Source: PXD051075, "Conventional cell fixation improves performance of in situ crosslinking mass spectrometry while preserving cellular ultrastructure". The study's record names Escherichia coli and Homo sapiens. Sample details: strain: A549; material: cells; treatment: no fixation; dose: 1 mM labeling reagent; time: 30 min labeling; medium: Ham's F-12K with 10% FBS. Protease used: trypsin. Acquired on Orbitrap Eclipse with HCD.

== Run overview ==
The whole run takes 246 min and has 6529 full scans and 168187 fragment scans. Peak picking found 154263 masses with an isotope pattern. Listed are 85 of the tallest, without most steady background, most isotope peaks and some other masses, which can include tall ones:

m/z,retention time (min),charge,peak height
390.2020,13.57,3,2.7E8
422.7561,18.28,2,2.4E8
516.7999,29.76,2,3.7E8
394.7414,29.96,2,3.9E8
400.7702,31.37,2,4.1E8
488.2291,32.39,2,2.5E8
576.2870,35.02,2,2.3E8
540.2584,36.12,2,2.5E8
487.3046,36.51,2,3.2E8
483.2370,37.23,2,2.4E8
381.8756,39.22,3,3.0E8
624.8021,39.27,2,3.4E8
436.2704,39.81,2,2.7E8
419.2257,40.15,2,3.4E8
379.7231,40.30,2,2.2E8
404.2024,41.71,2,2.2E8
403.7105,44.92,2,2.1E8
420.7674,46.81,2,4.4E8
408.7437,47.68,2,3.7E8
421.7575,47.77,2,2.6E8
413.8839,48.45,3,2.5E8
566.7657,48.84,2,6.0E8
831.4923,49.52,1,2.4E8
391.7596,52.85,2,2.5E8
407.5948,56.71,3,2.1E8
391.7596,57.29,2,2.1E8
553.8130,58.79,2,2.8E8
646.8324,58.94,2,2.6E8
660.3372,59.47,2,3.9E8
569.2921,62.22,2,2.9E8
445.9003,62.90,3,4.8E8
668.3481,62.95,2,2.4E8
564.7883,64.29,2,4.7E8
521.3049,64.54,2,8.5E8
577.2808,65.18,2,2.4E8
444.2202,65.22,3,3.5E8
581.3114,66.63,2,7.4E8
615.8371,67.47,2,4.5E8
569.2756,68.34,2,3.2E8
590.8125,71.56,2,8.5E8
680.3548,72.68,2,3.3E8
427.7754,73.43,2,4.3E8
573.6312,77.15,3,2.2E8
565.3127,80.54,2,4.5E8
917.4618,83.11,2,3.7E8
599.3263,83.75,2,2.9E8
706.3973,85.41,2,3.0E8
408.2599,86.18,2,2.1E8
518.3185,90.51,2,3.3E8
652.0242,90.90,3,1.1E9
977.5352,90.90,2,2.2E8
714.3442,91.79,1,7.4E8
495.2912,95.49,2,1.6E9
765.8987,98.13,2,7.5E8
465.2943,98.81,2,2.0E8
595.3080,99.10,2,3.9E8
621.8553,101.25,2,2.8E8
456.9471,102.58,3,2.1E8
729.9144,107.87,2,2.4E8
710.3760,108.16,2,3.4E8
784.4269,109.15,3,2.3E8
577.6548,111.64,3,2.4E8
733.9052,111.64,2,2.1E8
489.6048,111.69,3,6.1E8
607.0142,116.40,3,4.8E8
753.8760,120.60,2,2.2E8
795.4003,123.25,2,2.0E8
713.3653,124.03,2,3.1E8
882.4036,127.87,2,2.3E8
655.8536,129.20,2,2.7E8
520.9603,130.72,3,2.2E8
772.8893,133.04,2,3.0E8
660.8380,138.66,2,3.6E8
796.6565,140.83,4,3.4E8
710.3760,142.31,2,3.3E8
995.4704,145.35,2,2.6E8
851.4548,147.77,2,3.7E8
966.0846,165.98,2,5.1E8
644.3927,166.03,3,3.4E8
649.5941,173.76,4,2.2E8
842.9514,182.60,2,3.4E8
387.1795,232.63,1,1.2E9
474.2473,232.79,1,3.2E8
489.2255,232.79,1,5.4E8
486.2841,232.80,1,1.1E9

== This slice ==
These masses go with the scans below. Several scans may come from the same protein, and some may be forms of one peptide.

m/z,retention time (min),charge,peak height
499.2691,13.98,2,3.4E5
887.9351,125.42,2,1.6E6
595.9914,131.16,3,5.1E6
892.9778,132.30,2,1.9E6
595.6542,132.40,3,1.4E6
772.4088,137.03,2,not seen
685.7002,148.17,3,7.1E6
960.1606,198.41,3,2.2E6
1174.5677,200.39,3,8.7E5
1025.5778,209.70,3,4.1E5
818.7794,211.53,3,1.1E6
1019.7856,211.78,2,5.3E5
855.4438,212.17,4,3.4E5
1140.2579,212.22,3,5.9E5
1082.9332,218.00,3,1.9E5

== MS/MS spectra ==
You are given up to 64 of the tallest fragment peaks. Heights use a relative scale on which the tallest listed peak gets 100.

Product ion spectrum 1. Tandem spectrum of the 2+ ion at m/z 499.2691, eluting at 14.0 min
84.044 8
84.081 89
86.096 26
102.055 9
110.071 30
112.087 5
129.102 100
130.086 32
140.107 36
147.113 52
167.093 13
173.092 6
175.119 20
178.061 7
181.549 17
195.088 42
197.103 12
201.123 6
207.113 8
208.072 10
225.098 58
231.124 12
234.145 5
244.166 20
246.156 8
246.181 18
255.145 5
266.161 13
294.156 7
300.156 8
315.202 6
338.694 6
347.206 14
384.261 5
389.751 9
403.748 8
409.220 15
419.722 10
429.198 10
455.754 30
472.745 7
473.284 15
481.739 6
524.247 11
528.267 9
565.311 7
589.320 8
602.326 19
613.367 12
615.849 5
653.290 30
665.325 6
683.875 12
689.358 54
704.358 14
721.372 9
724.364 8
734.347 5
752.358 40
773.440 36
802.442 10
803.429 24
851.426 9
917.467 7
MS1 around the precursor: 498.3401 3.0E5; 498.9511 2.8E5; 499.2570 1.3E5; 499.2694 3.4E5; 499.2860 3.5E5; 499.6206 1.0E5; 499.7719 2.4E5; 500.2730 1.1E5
Assignments:
84.044 → imm. E-H2O
84.081 → imm. K-NH3
102.055 → imm. E
110.071 → imm. H
129.102 → y1-H2O
130.086 → y1-NH3
147.113 → y1
197.103 → a2
225.098 → b2
246.181 → y2
409.220 → b3
429.198 → internal K[Propionyl]DE
455.754 → y7++
524.247 → b4
528.267 → internal K[Propionyl]DEV
589.320 → y5
653.290 → b5
724.364 → a6
734.347 → b6-H2O
752.358 → b6
773.440 → y6
851.426 → b7
Candidate: SHK[Propionyl]DEVVK
Confidence: good, 90%
Alternative assignments: none close
Source protein: Ras GTPase-activating-like protein IQGAP1 (IQGAP1, P46940)

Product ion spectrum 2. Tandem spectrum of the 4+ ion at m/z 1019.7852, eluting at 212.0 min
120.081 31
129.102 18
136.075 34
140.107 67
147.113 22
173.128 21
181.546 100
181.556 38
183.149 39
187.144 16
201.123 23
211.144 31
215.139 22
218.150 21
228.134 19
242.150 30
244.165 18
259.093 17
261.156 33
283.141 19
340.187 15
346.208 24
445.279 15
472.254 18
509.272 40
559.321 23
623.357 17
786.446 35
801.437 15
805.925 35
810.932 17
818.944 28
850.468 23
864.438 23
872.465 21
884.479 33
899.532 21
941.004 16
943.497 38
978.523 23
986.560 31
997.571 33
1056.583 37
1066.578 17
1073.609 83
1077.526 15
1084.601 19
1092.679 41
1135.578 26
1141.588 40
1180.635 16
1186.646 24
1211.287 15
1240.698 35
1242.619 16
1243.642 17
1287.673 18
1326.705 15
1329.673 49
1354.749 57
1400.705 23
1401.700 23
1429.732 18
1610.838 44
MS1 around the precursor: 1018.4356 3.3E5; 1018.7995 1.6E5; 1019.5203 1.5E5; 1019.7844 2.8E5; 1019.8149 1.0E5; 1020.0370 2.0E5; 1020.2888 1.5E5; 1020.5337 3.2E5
Assignments:
120.081 → imm. F
129.102 → y1-H2O
136.075 → imm. Y
147.113 → y1
183.149 → internal IP-CO
201.123 → y2-NH3
211.144 → internal IP
218.150 → y2
228.134 → internal NL
259.093 → internal EE
283.141 → internal PNA
340.187 → internal EPL
346.208 → y3
472.254 → b9++
509.272 → y4
805.925 → y14++
818.944 → b15++
850.468 → y7
872.465 → b8
941.004 → b17++
943.497 → b9
978.523 → y8
1056.583 → b10
1141.588 → y9
1240.698 → b11
1329.673 → y11
1354.749 → b12
1400.705 → y12
1401.700 → y12 isotope
1610.838 → y14
Candidate: RIPADTFAALK[Propionyl]NPNAMLVNLEEPLASTYQDILYQAK isolated at M+1
Confidence: good, 85%
Alternative assignments: something else, speculative, 15%
Source protein: Ras GTPase-activating-like protein IQGAP1 (IQGAP1, P46940)

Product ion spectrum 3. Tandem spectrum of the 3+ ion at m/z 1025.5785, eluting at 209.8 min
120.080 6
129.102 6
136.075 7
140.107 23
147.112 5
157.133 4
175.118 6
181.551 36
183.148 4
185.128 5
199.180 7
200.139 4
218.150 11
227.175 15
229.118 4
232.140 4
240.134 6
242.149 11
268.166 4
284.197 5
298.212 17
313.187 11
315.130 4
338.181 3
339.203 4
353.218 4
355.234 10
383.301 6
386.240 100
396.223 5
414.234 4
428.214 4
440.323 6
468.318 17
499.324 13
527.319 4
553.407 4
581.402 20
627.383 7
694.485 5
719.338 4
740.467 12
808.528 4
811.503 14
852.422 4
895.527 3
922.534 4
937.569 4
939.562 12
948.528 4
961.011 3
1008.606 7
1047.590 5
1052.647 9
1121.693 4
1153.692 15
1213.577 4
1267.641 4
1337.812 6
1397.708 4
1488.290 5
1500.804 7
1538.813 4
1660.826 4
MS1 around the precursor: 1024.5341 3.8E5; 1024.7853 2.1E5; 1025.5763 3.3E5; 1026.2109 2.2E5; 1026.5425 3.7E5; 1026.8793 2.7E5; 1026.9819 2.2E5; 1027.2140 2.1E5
Assignments:
129.102 → y1-H2O
147.112 → y1
157.133 → internal LA-CO
185.128 → internal LA
199.180 → a2
200.139 → y2-H2O
218.150 → y2
227.175 → b2
229.118 → internal LD
240.134 → internal PAA
242.149 → internal LQ
284.197 → internal IGL
298.212 → b3
313.187 → internal QK[Propionyl]
315.130 → internal NEA
339.203 → internal QIP
353.218 → internal IPAA
355.234 → internal LQI
386.240 → y4
396.223 → internal QK[Propionyl]T-H2O
414.234 → internal QK[Propionyl]T
428.214 → internal INEA
440.323 → a5
468.318 → b5
499.324 → y5
527.319 → internal QK[Propionyl]TL
553.407 → a6
581.402 → b6
627.383 → y6
694.485 → b7
740.467 → y7
808.528 → b8
811.503 → y8
922.534 → y9-NH3
937.569 → b9
939.562 → y9
961.011 → b18++
1008.606 → b10
1052.647 → y10
1121.693 → b11
1153.692 → y11
1337.812 → y12
Candidate: ILAIGLINEALDEGDAQK[Propionyl]TLQALQIPAAK isolated at M+1
Confidence: good, 90%
Alternative assignments: none close
Source protein: Ras GTPase-activating-like protein IQGAP1 (IQGAP1, P46940)

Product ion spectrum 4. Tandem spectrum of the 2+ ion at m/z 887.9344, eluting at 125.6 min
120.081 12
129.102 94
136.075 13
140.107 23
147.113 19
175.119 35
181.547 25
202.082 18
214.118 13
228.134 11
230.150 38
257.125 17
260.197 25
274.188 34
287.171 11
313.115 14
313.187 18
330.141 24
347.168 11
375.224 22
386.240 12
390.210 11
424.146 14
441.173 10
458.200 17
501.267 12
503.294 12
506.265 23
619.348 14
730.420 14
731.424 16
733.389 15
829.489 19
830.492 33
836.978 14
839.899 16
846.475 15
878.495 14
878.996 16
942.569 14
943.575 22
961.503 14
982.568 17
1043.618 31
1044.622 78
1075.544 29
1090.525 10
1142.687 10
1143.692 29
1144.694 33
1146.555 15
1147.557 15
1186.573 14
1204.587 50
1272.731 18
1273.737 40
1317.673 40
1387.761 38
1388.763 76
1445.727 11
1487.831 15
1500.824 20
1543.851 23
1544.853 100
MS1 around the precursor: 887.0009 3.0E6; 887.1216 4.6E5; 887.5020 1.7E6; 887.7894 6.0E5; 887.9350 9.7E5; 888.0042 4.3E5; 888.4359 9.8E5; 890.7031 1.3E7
Assignments:
129.102 → y1-H2O
147.113 → y1
202.082 → b2
260.197 → y2
313.115 → b3-NH3
330.141 → b3
375.224 → y3
441.173 → b4-NH3
458.200 → b4
506.265 → y4
619.348 → y5
733.389 → y6
846.475 → y7
961.503 → y8
1075.544 → y9
1186.573 → y10-H2O
1204.587 → y10
1317.673 → y11
1445.727 → y12
Candidate: SNQQLENDLNLMDIK
Confidence: firm, 99%
Alternative assignments: none close
Source protein: Ras GTPase-activating-like protein IQGAP1 (IQGAP1, P46940)
Likely co-fragmented peptide: TKGVDEVTIVNILTNR (2+), giving y1 175.119, b2 230.150, b3 287.171, b4 386.240, y3 390.210, b5 501.267, y4 503.294, y6 730.420, y7 829.489, y8 942.569, y9 1043.618, y10 1142.687

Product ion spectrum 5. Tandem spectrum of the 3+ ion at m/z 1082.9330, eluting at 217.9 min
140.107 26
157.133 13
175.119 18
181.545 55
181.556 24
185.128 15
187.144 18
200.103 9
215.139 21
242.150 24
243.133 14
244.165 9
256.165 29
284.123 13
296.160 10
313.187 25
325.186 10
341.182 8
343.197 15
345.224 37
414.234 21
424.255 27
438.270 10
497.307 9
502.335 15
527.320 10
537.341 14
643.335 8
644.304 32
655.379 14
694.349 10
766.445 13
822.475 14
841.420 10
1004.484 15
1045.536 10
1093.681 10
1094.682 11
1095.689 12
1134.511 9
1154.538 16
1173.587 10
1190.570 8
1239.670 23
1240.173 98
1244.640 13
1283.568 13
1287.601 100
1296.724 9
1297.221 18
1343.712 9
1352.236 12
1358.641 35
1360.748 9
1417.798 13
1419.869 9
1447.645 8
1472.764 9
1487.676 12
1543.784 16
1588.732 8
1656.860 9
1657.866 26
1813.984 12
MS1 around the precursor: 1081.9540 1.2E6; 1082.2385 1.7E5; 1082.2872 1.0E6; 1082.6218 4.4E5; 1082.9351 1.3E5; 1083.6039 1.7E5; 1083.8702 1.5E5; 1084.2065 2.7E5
Assignments:
175.119 → y1
187.144 → a2
215.139 → b2
313.187 → internal LQA
325.186 → b3-H2O
343.197 → b3
414.234 → b4
502.335 → y4
527.320 → b5
655.379 → b6
1045.536 → y8
1173.587 → y9
1240.173 → y22++
1244.640 → y10
1296.724 → y23++
1297.221 → y23++ isotope
1343.712 → y11
1352.236 → y24-NH3++
1360.748 → y24++
1417.798 → b13-NH3
1472.764 → y12
1543.784 → y13
1656.860 → y14
Candidate: TLQALQIPAAK[Carbamidomethyl]LEGVLAEVAQHYQDTLIR
Confidence: tentative, 60%
Alternative assignments: TLQALQIPAAKLE[Carbamidomethyl]GVLAEVAQHYQDTLIR, speculative, 5%; something else, speculative, 35%
Source protein: Ras GTPase-activating-like protein IQGAP1 (IQGAP1, P46940), if the peptide is right

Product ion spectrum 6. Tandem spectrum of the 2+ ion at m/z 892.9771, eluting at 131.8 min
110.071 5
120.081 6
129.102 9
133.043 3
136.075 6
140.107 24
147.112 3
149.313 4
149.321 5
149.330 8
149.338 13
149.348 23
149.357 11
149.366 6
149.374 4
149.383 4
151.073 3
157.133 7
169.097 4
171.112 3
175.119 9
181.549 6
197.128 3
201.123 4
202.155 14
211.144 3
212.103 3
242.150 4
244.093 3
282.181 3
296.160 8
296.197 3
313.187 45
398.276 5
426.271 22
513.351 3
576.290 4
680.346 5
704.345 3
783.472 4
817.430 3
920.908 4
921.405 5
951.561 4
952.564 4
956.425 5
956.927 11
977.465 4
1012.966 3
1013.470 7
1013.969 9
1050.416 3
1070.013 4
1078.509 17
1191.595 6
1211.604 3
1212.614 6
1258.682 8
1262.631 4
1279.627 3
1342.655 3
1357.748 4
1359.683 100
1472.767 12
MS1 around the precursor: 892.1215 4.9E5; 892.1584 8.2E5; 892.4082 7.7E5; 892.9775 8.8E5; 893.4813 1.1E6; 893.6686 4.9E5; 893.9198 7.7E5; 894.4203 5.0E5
Assignments:
133.043 → imm. C(cam)
157.133 → a1
169.097 → internal PA
175.119 → y1
211.144 → internal IP
242.150 → internal QI
282.181 → internal IPA
296.160 → b2-NH3
313.187 → b2
398.276 → a3
426.271 → b3
576.290 → y4
680.346 → y11++
704.345 → y5
817.430 → y6
977.465 → y7
1078.509 → y8
1191.595 → y9
1262.631 → y10
1342.655 → y11-NH3
1359.683 → y11
1472.767 → y12
Candidate: K[Propionyl]QIPAITC[Carbamidomethyl]IQSQWR
Confidence: good, 90%
Alternative assignments: none close
Source protein: Ras GTPase-activating-like protein IQGAP1 (IQGAP1, P46940)

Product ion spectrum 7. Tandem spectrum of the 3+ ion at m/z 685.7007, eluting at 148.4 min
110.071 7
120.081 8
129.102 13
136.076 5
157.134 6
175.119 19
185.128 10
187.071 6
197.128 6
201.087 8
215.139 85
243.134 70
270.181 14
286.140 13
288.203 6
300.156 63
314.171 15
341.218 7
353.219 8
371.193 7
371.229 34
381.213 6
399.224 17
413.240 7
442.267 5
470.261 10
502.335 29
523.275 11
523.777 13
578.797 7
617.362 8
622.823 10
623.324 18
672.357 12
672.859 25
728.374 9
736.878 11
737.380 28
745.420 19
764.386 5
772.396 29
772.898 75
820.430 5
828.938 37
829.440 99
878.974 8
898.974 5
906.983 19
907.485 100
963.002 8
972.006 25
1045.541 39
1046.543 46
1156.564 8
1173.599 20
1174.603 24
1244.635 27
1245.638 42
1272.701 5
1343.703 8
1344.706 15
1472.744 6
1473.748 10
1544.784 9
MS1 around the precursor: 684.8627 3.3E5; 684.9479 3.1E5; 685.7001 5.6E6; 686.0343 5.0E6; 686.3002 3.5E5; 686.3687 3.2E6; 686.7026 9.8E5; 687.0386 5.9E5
Assignments:
110.071 → imm. H
136.076 → imm. Y
157.134 → internal LA-CO
175.119 → y1
185.128 → internal LA
187.071 → internal EG
201.087 → internal AE
215.139 → a2
243.134 → b2
270.181 → internal GVL
286.140 → internal EGV
288.203 → y2
300.156 → b3
314.171 → internal LAE
341.218 → internal GVLA
371.193 → internal AEVA
371.229 → a4
381.213 → b4-H2O
399.224 → b4
413.240 → internal VLAE
502.335 → y4
523.275 → y8++
523.777 → y8++ isotope
617.362 → y5
622.823 → y10++
672.357 → y11++
736.878 → y12++
745.420 → y6
772.396 → y13++
820.430 → y14-NH3++
828.938 → y14++
906.983 → y16++
1045.541 → y8
1046.543 → y8 isotope
1156.564 → y9-NH3
1173.599 → y9
1174.603 → y9 isotope
1244.635 → y10
1343.703 → y11
1472.744 → y12
Candidate: LEGVLAEVAQHYQDTLIR
Confidence: firm, 99%
Alternative assignments: none close
Source protein: Ras GTPase-activating-like protein IQGAP1 (IQGAP1, P46940)

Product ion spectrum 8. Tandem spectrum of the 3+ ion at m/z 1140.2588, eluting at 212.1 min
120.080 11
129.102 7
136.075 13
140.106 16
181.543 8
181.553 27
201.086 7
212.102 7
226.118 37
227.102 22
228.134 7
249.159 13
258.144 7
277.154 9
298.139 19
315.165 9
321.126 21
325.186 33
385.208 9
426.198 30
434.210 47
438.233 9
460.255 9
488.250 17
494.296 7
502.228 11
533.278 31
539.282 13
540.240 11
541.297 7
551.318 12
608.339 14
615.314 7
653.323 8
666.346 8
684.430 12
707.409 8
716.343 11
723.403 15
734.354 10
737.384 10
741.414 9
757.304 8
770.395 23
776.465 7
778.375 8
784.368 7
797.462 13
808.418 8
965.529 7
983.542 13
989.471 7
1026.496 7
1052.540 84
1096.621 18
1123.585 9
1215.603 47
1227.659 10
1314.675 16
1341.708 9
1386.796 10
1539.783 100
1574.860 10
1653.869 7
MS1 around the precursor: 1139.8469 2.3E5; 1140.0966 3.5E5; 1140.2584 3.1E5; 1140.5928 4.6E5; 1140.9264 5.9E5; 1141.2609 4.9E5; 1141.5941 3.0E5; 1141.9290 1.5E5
Assignments:
120.080 → imm. F
129.102 → a2
136.075 → imm. Y
201.086 → internal AE
212.102 → internal NP
226.118 → internal PQ
227.102 → internal PE
228.134 → b3
249.159 → internal LY-CO
258.144 → y2-NH3
277.154 → internal LY
298.139 → internal PEA
325.186 → internal PQV
385.208 → internal AEK[Propionyl]
426.198 → internal PEAQ
438.233 → y3
488.250 → internal PQVY
502.228 → internal PFAAD
539.282 → internal PEAQL
541.297 → b5
551.318 → y4
615.314 → internal PFAADL
666.346 → y5
723.403 → b7-H2O
737.384 → y6
741.414 → b7
770.395 → y13++
808.418 → y7
965.529 → b9-H2O
983.542 → b9
1052.540 → y9
1096.621 → b10
1215.603 → y10
1227.659 → b11
1314.675 → y11
1341.708 → b12
1539.783 → y13
Candidate: GVAEK[Propionyl]TVLELMNPEAQLPQVYPFAADLYQK
Confidence: good, 90%
Alternative assignments: none close
Source protein: Ras GTPase-activating-like protein IQGAP1 (IQGAP1, P46940)

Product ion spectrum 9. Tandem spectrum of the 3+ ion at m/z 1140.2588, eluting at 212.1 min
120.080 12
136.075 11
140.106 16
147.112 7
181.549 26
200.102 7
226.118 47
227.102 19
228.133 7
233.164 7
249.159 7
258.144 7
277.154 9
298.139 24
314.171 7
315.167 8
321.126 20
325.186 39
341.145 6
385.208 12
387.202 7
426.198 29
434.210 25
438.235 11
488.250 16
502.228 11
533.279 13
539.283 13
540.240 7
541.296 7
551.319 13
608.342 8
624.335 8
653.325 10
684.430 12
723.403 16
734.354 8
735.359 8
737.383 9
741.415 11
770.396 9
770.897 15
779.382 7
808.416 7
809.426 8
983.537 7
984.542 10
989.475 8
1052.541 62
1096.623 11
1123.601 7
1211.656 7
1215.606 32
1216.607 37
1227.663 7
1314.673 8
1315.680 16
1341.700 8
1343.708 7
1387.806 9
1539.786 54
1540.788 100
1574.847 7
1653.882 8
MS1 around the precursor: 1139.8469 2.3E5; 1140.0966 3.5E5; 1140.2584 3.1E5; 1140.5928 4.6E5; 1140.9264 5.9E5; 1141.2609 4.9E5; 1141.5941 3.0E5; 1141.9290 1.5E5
The same precursor as scan 8 and at about the same time. Shared peaks include scan 8's y4, y6, y7, y9, y10, y11, y13 and y13++.
Assignments:
120.080 → imm. F
136.075 → imm. Y
147.112 → y1
228.133 → b3
258.144 → y2-NH3
298.139 → internal PEA
325.186 → internal PQV
341.145 → internal NPE
385.208 → internal AEK[Propionyl]
387.202 → internal PFAA
426.198 → internal PEAQ
438.235 → y3
488.250 → internal PQVY
502.228 → internal PFAAD
539.283 → internal PEAQL
541.296 → b5
551.319 → y4
624.335 → b6-H2O
723.403 → b7-H2O
737.383 → y6
741.415 → b7
770.396 → y13++
770.897 → y13++ isotope
808.416 → y7
983.537 → b9
1052.541 → y9
1096.623 → b10
1215.606 → y10
1216.607 → y10 isotope
1227.663 → b11
1314.673 → y11
1341.700 → b12
1539.786 → y13
Candidate: GVAEK[Propionyl]TVLELMNPEAQLPQVYPFAADLYQK
Confidence: good, 90%
Alternative assignments: none close
Source protein: Ras GTPase-activating-like protein IQGAP1 (IQGAP1, P46940)

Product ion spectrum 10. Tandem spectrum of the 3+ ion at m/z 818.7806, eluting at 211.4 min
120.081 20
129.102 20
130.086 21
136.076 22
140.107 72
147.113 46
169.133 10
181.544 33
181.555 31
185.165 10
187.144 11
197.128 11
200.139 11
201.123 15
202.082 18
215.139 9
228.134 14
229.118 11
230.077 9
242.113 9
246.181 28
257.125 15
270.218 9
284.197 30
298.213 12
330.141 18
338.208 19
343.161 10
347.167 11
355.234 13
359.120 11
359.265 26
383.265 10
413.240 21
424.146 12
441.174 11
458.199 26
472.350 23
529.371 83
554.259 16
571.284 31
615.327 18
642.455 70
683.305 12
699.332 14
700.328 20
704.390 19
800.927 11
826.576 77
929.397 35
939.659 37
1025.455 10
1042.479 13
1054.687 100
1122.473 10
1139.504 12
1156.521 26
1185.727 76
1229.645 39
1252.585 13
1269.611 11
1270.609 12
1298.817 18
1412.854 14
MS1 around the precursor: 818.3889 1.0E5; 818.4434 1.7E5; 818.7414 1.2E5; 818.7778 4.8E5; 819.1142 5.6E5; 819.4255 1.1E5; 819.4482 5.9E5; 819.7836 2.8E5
Compared with scan 4, the neutral mass is about 679.47 Da heavier. The peaks in common include that scan's b2, b3, b4 and y1. Moved by the same mass: scan 4's y2 to 939.659 (y8 here), y3 to 1054.687 (y9 here), y4 to 1185.727 (y10 here), y5 to 1298.817 (y11 here), y6 to 1412.854 (y12 here).
Assignments:
129.102 → y1-H2O
130.086 → y1-NH3
147.113 → y1
200.139 → internal LN-CO
201.123 → internal DL-CO
202.082 → b2
228.134 → internal LN
229.118 → internal DL
230.077 → internal ND
246.181 → y2
257.125 → internal QQ
270.218 → internal IK[Propionyl]-CO
284.197 → internal IGL
298.213 → internal IK[Propionyl]
330.141 → b3
343.161 → internal NDL
355.234 → internal K[Propionyl]IG
359.120 → internal END
359.265 → y3
383.265 → internal GLLV
413.240 → internal DIK[Propionyl]
441.174 → b4-NH3
458.199 → b4
472.350 → y4
529.371 → y5
554.259 → b5-NH3
571.284 → b5
642.455 → y6
683.305 → b6-NH3
700.328 → b6
826.576 → y7
929.397 → b8
939.659 → y8
1025.455 → b9-NH3
1042.479 → b9
1054.687 → y9
1139.504 → b10-NH3
1156.521 → b10
1185.727 → y10
1252.585 → b11-NH3
1269.611 → b11
1270.609 → b11 isotope
1298.817 → y11
1412.854 → y12
Candidate: SNQQLENDLNLMDIK[Propionyl]IGLLVK
Confidence: good, 90%
Alternative assignments: none close
Source protein: Ras GTPase-activating-like protein IQGAP1 (IQGAP1, P46940)

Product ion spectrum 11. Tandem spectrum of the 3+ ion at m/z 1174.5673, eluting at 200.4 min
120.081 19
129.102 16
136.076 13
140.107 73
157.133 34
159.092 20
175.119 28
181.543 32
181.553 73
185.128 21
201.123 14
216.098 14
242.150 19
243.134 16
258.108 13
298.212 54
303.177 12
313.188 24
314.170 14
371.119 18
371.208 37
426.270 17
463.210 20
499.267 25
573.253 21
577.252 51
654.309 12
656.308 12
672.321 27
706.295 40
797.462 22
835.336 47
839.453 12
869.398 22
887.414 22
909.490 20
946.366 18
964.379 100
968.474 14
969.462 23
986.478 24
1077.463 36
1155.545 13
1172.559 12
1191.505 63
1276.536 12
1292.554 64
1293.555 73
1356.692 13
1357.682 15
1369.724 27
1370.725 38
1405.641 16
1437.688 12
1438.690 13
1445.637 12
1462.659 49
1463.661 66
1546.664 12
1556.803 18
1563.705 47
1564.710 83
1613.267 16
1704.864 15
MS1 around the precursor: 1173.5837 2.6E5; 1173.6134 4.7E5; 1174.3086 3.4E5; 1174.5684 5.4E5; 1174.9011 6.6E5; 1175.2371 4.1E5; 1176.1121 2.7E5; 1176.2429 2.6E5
Assignments:
157.133 → a2
159.092 → imm. W
175.119 → y1
185.128 → b2
201.123 → internal TV
216.098 → internal NT
242.150 → internal QL
243.134 → internal LE
303.177 → y2
313.188 → internal K[Propionyl]Q
314.170 → b3
371.208 → internal WK[Propionyl]
426.270 → internal K[Propionyl]QL
463.210 → y3
499.267 → internal WK[Propionyl]Q
573.253 → b6
577.252 → y4
654.309 → b7-H2O
672.321 → b7
706.295 → y5
835.336 → y6
869.398 → b9-H2O
887.414 → b9
946.366 → y7-H2O
964.379 → y7
968.474 → b10-H2O
969.462 → b10-NH3
986.478 → b10
1077.463 → y8
1172.559 → b11
1191.505 → y9
1292.554 → y10
1293.555 → y10 isotope
1356.692 → b12
1405.641 → y11
1445.637 → y12-NH3
1462.659 → y12
1463.661 → y12 isotope
1563.705 → y13
1564.710 → y13 isotope
Candidate: ALESGDVNTVWK[Propionyl]QLSSSVTGLTNIEEENC[Carbamidomethyl]QR isolated at M+1
Confidence: good, 90%
Alternative assignments: none close
Source protein: Ras GTPase-activating-like protein IQGAP1 (IQGAP1, P46940)

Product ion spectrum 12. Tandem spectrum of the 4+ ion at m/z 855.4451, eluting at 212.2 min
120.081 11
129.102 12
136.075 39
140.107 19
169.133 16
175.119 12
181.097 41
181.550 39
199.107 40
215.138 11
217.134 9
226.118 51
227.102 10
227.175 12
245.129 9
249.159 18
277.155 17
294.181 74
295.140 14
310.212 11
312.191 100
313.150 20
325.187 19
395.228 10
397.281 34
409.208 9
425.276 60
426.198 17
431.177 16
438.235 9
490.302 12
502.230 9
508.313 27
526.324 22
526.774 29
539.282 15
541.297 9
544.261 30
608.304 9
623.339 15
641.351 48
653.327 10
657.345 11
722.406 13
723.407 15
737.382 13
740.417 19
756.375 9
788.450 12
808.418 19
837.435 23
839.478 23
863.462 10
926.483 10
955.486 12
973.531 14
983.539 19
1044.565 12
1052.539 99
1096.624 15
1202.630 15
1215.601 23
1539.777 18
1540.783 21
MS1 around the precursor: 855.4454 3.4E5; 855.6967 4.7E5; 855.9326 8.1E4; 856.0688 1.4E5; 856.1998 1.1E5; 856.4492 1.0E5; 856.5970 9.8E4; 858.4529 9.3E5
Assignments:
120.081 → imm. F
129.102 → a2
136.075 → imm. Y
325.187 → internal PQV
426.198 → internal PEAQ
438.235 → y3
502.230 → internal PFAAD
526.774 → y9++
539.282 → internal PEAQL
541.297 → b5
608.304 → y10++
723.407 → b7-H2O
737.382 → y6
808.418 → y7
926.483 → y16++
955.486 → y8
983.539 → b9
1052.539 → y9
1096.624 → b10
1215.601 → y10
1539.777 → y13
1540.783 → y13 isotope
Candidate: GVAEK[Propionyl]TVLELMNPEAQLPQVYPFAADLYQK
Confidence: tentative, 40%
Alternative assignments: something else, tentative, 60%
Source protein: Ras GTPase-activating-like protein IQGAP1 (IQGAP1, P46940), if the peptide is right

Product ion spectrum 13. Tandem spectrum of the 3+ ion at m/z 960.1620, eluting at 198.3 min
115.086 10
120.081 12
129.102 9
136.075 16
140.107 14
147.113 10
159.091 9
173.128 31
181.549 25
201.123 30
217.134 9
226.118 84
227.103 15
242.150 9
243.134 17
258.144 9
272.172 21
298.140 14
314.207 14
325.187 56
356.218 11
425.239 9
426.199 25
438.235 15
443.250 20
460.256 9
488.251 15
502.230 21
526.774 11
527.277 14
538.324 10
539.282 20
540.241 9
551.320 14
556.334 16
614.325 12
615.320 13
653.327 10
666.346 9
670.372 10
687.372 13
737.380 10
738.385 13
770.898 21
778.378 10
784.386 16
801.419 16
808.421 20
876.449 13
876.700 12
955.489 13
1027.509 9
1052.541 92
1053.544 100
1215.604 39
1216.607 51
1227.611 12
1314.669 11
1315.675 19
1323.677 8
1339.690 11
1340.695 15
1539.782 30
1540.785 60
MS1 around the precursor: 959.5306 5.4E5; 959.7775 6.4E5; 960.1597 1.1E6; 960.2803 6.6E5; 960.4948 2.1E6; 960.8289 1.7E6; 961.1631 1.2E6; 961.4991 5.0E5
Relative to scan 8, the neutral mass is about 540.29 Da lighter. Recurring here: that scan's y4, y5, y6, y7, y9, y10, y11 and y13. Moved by the same mass: scan 8's b7 to 201.123 (b2 here), b9 to 443.250 (b4 here), b10 to 556.334 (b5 here), b11 to 687.372 (b6 here), b12 to 801.419 (b7 here).
Assignments:
120.081 → imm. F
129.102 → y1-H2O
136.075 → imm. Y
147.113 → y1
173.128 → a2
201.123 → b2
258.144 → y2-NH3
298.140 → internal PEA
314.207 → b3
325.187 → internal PQV
356.218 → internal LEL
425.239 → b4-H2O
426.199 → internal PEAQ
438.235 → y3
443.250 → b4
488.251 → internal PQVY
502.230 → internal PFAAD
526.774 → y9++
527.277 → y9++ isotope
538.324 → b5-H2O
539.282 → internal PEAQL
551.320 → y4
556.334 → b5
666.346 → y5
687.372 → b6
737.380 → y6
784.386 → b7-NH3
801.419 → b7
808.421 → y7
955.489 → y8
1027.509 → b9
1052.541 → y9
1053.544 → y9 isotope
1215.604 → y10
1216.607 → y10 isotope
1314.669 → y11
1339.690 → b12
1340.695 → b12 isotope
1539.782 → y13
Candidate: TVLELMNPEAQLPQVYPFAADLYQK
Confidence: firm, 99%
Alternative assignments: none close
Source protein: Ras GTPase-activating-like protein IQGAP1 (IQGAP1, P46940)

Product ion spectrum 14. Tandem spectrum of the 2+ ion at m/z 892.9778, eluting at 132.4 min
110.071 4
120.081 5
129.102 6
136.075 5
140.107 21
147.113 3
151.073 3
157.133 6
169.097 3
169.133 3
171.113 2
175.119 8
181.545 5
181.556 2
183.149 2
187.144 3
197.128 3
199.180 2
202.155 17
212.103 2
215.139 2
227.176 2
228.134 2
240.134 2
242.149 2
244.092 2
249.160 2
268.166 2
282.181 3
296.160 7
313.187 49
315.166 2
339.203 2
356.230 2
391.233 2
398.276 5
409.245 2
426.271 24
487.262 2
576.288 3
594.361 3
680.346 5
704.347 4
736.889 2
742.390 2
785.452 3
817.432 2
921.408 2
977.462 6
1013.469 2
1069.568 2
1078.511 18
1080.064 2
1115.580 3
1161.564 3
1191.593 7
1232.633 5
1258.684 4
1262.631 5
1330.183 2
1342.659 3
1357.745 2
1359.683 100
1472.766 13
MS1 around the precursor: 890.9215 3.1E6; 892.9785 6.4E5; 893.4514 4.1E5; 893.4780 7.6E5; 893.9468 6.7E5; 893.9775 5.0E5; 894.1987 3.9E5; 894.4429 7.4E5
The same precursor as scan 6. The peaks in common include scan 6's y6, y7, y8, y9, y10, y11, y11++ and y12.
Assignments:
157.133 → a1
169.097 → internal PA
175.119 → y1
187.144 → internal IT-CO
197.128 → internal IT-H2O
215.139 → internal IT
242.149 → internal QI
282.181 → internal IPA
296.160 → b2-NH3
313.187 → b2
339.203 → internal QIP
398.276 → a3
409.245 → b3-NH3
426.271 → b3
576.288 → y4
594.361 → b5
680.346 → y11++
704.347 → y5
736.889 → y12++
817.432 → y6
977.462 → y7
1078.511 → y8
1191.593 → y9
1262.631 → y10
1342.659 → y11-NH3
1359.683 → y11
1472.766 → y12
Candidate: K[Propionyl]QIPAITC[Carbamidomethyl]IQSQWR
Confidence: good, 90%
Alternative assignments: none close
Source protein: Ras GTPase-activating-like protein IQGAP1 (IQGAP1, P46940)

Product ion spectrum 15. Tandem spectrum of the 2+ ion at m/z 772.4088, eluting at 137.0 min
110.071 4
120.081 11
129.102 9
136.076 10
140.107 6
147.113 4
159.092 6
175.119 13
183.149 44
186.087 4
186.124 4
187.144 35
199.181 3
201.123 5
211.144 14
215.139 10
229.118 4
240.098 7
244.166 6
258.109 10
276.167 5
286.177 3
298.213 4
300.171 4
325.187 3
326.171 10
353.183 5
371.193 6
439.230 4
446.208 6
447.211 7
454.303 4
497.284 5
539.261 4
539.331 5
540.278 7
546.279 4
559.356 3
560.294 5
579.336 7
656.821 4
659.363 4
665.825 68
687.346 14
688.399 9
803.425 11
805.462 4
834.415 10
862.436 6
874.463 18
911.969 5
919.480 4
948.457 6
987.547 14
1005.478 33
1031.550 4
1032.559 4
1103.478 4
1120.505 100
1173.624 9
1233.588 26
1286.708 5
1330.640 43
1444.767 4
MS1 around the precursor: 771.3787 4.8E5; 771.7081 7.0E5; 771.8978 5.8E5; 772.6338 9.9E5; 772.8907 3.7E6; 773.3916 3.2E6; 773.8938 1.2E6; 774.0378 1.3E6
Assignments:
159.092 → imm. W
175.119 → y1
240.098 → b2-H2O
258.109 → b2
276.167 → y2
353.183 → b3-H2O
371.193 → b3
539.261 → b4-H2O
559.356 → y5
688.399 → y6
803.425 → y7
874.463 → y8
987.547 → y9
1173.624 → y10
1286.708 → y11
Candidate: EQLWLAN[Deamidated]EGLITR
Confidence: firm, 99%
Alternative assignments: none close
Source protein: Ras GTPase-activating-like protein IQGAP1 (IQGAP1, P46940)

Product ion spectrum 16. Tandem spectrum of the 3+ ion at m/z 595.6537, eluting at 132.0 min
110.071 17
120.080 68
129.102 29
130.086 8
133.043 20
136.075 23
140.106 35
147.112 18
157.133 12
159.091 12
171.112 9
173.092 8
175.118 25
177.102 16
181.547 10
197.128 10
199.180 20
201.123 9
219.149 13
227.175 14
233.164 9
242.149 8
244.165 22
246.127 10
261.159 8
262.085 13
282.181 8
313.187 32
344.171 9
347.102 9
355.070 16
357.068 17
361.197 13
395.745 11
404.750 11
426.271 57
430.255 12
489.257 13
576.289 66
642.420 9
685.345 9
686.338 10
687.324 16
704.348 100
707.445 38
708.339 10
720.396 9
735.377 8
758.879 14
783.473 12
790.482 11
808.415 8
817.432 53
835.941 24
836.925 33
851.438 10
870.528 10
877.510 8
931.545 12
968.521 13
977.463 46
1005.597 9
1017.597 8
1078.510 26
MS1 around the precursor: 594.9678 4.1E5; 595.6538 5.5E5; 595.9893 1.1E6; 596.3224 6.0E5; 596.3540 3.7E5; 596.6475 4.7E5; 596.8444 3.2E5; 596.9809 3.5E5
Same neutral mass as scan 6, at another charge and at about the same time. The peaks in common include that scan's b2, b3, y1, y4, y5, y6, y7 and y8.
Assignments:
133.043 → imm. C(cam)
157.133 → a1
159.091 → imm. W
175.118 → y1
242.149 → internal QI
262.085 → internal TC[Carbamidomethyl]
282.181 → internal IPA
313.187 → b2
344.171 → y2-NH3
361.197 → y2
395.745 → b7-H2O++
404.750 → b7++
426.271 → b3
489.257 → y3
576.289 → y4
686.338 → y5-H2O
687.324 → y5-NH3
704.348 → y5
707.445 → b6
790.482 → b7-H2O
817.432 → y6
968.521 → b8
977.463 → y7
1078.510 → y8
Candidate: K[Propionyl]QIPAITC[Carbamidomethyl]IQSQWR
Confidence: tentative, 60%
Alternative assignments: [Propionyl]-KQIPAITC[Carbamidomethyl]IQSQWR, speculative, 15%; something else, speculative, 25%
Source protein: Ras GTPase-activating-like protein IQGAP1 (IQGAP1, P46940), if the peptide is right

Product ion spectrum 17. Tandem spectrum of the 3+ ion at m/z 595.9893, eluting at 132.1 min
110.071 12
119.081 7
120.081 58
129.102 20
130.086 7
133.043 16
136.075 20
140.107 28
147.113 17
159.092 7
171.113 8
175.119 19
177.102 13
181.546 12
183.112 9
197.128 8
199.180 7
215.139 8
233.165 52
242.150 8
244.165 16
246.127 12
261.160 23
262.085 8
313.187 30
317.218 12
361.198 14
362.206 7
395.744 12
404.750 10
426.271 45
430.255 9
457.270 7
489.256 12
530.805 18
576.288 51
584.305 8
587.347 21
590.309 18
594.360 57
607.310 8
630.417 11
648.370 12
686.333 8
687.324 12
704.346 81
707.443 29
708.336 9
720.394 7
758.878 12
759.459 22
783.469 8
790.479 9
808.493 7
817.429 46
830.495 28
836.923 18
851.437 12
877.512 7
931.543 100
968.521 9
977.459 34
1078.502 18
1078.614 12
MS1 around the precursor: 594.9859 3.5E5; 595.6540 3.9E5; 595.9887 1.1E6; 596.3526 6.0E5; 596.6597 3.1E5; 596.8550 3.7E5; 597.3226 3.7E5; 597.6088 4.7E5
Assignments:
133.043 → imm. C(cam)
159.092 → imm. W
175.119 → y1
197.128 → internal IT-H2O
215.139 → internal IT
242.150 → internal QI
262.085 → internal TC[Carbamidomethyl]
313.187 → b2
361.198 → y2
395.744 → b7-H2O++
404.750 → b7++
426.271 → b3
489.256 → y3
576.288 → y4
594.360 → b5
686.333 → y5-H2O
687.324 → y5-NH3
704.346 → y5
707.443 → b6
790.479 → b7-H2O
808.493 → b7
817.429 → y6
968.521 → b8
977.459 → y7
1078.502 → y8
Candidate: K[Propionyl]QIPAITC[Carbamidomethyl]IQSQWR isolated at M+1
Confidence: tentative, 60%
Alternative assignments: [Propionyl]-KQIPAITC[Carbamidomethyl]IQSQWR isolated at M+1, speculative, 15%; something else, speculative, 25%
Source protein: Ras GTPase-activating-like protein IQGAP1 (IQGAP1, P46940), if the peptide is right

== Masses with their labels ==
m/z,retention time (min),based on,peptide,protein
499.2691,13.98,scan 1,SHK[Propionyl]DEVVK,IQGAP1
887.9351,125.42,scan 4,SNQQLENDLNLMDIK,IQGAP1
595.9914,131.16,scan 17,K[Propionyl]QIPAITC[Carbamidomethyl]IQSQWR isolated at M+1 (uncertain),"IQGAP1, if the peptide is right"
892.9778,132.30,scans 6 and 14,K[Propionyl]QIPAITC[Carbamidomethyl]IQSQWR,IQGAP1
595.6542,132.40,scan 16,K[Propionyl]QIPAITC[Carbamidomethyl]IQSQWR (uncertain),"IQGAP1, if the peptide is right"
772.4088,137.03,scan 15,EQLWLAN[Deamidated]EGLITR,IQGAP1
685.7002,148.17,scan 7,LEGVLAEVAQHYQDTLIR,IQGAP1
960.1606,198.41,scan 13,TVLELMNPEAQLPQVYPFAADLYQK,IQGAP1
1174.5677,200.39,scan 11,ALESGDVNTVWK[Propionyl]QLSSSVTGLTNIEEENC[Carbamidomethyl]QR isolated at M+1,IQGAP1
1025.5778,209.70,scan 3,ILAIGLINEALDEGDAQK[Propionyl]TLQALQIPAAK isolated at M+1,IQGAP1
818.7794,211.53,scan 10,SNQQLENDLNLMDIK[Propionyl]IGLLVK,IQGAP1
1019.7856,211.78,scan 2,RIPADTFAALK[Propionyl]NPNAMLVNLEEPLASTYQDILYQAK isolated at M+1,IQGAP1
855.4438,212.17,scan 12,GVAEK[Propionyl]TVLELMNPEAQLPQVYPFAADLYQK (only a guess),"IQGAP1, if the peptide is right"
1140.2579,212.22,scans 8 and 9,GVAEK[Propionyl]TVLELMNPEAQLPQVYPFAADLYQK,IQGAP1
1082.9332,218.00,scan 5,TLQALQIPAAK[Carbamidomethyl]LEGVLAEVAQHYQDTLIR (uncertain),"IQGAP1, if the peptide is right"

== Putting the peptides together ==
- Scans 1, 2, 3, 4, 6, 7, 8, 9, 10, 11, 13, 14 and 15: 11 peptides of Ras GTPase-activating-like protein IQGAP1 (IQGAP1, P46940). These scans cover residues 231-266, 402-431, 466-496, 539-585, 739-751, 774-787, 804-811 and 902-922 of its 1657 residues. Scans 5, 12, 16 and 17 may belong here too.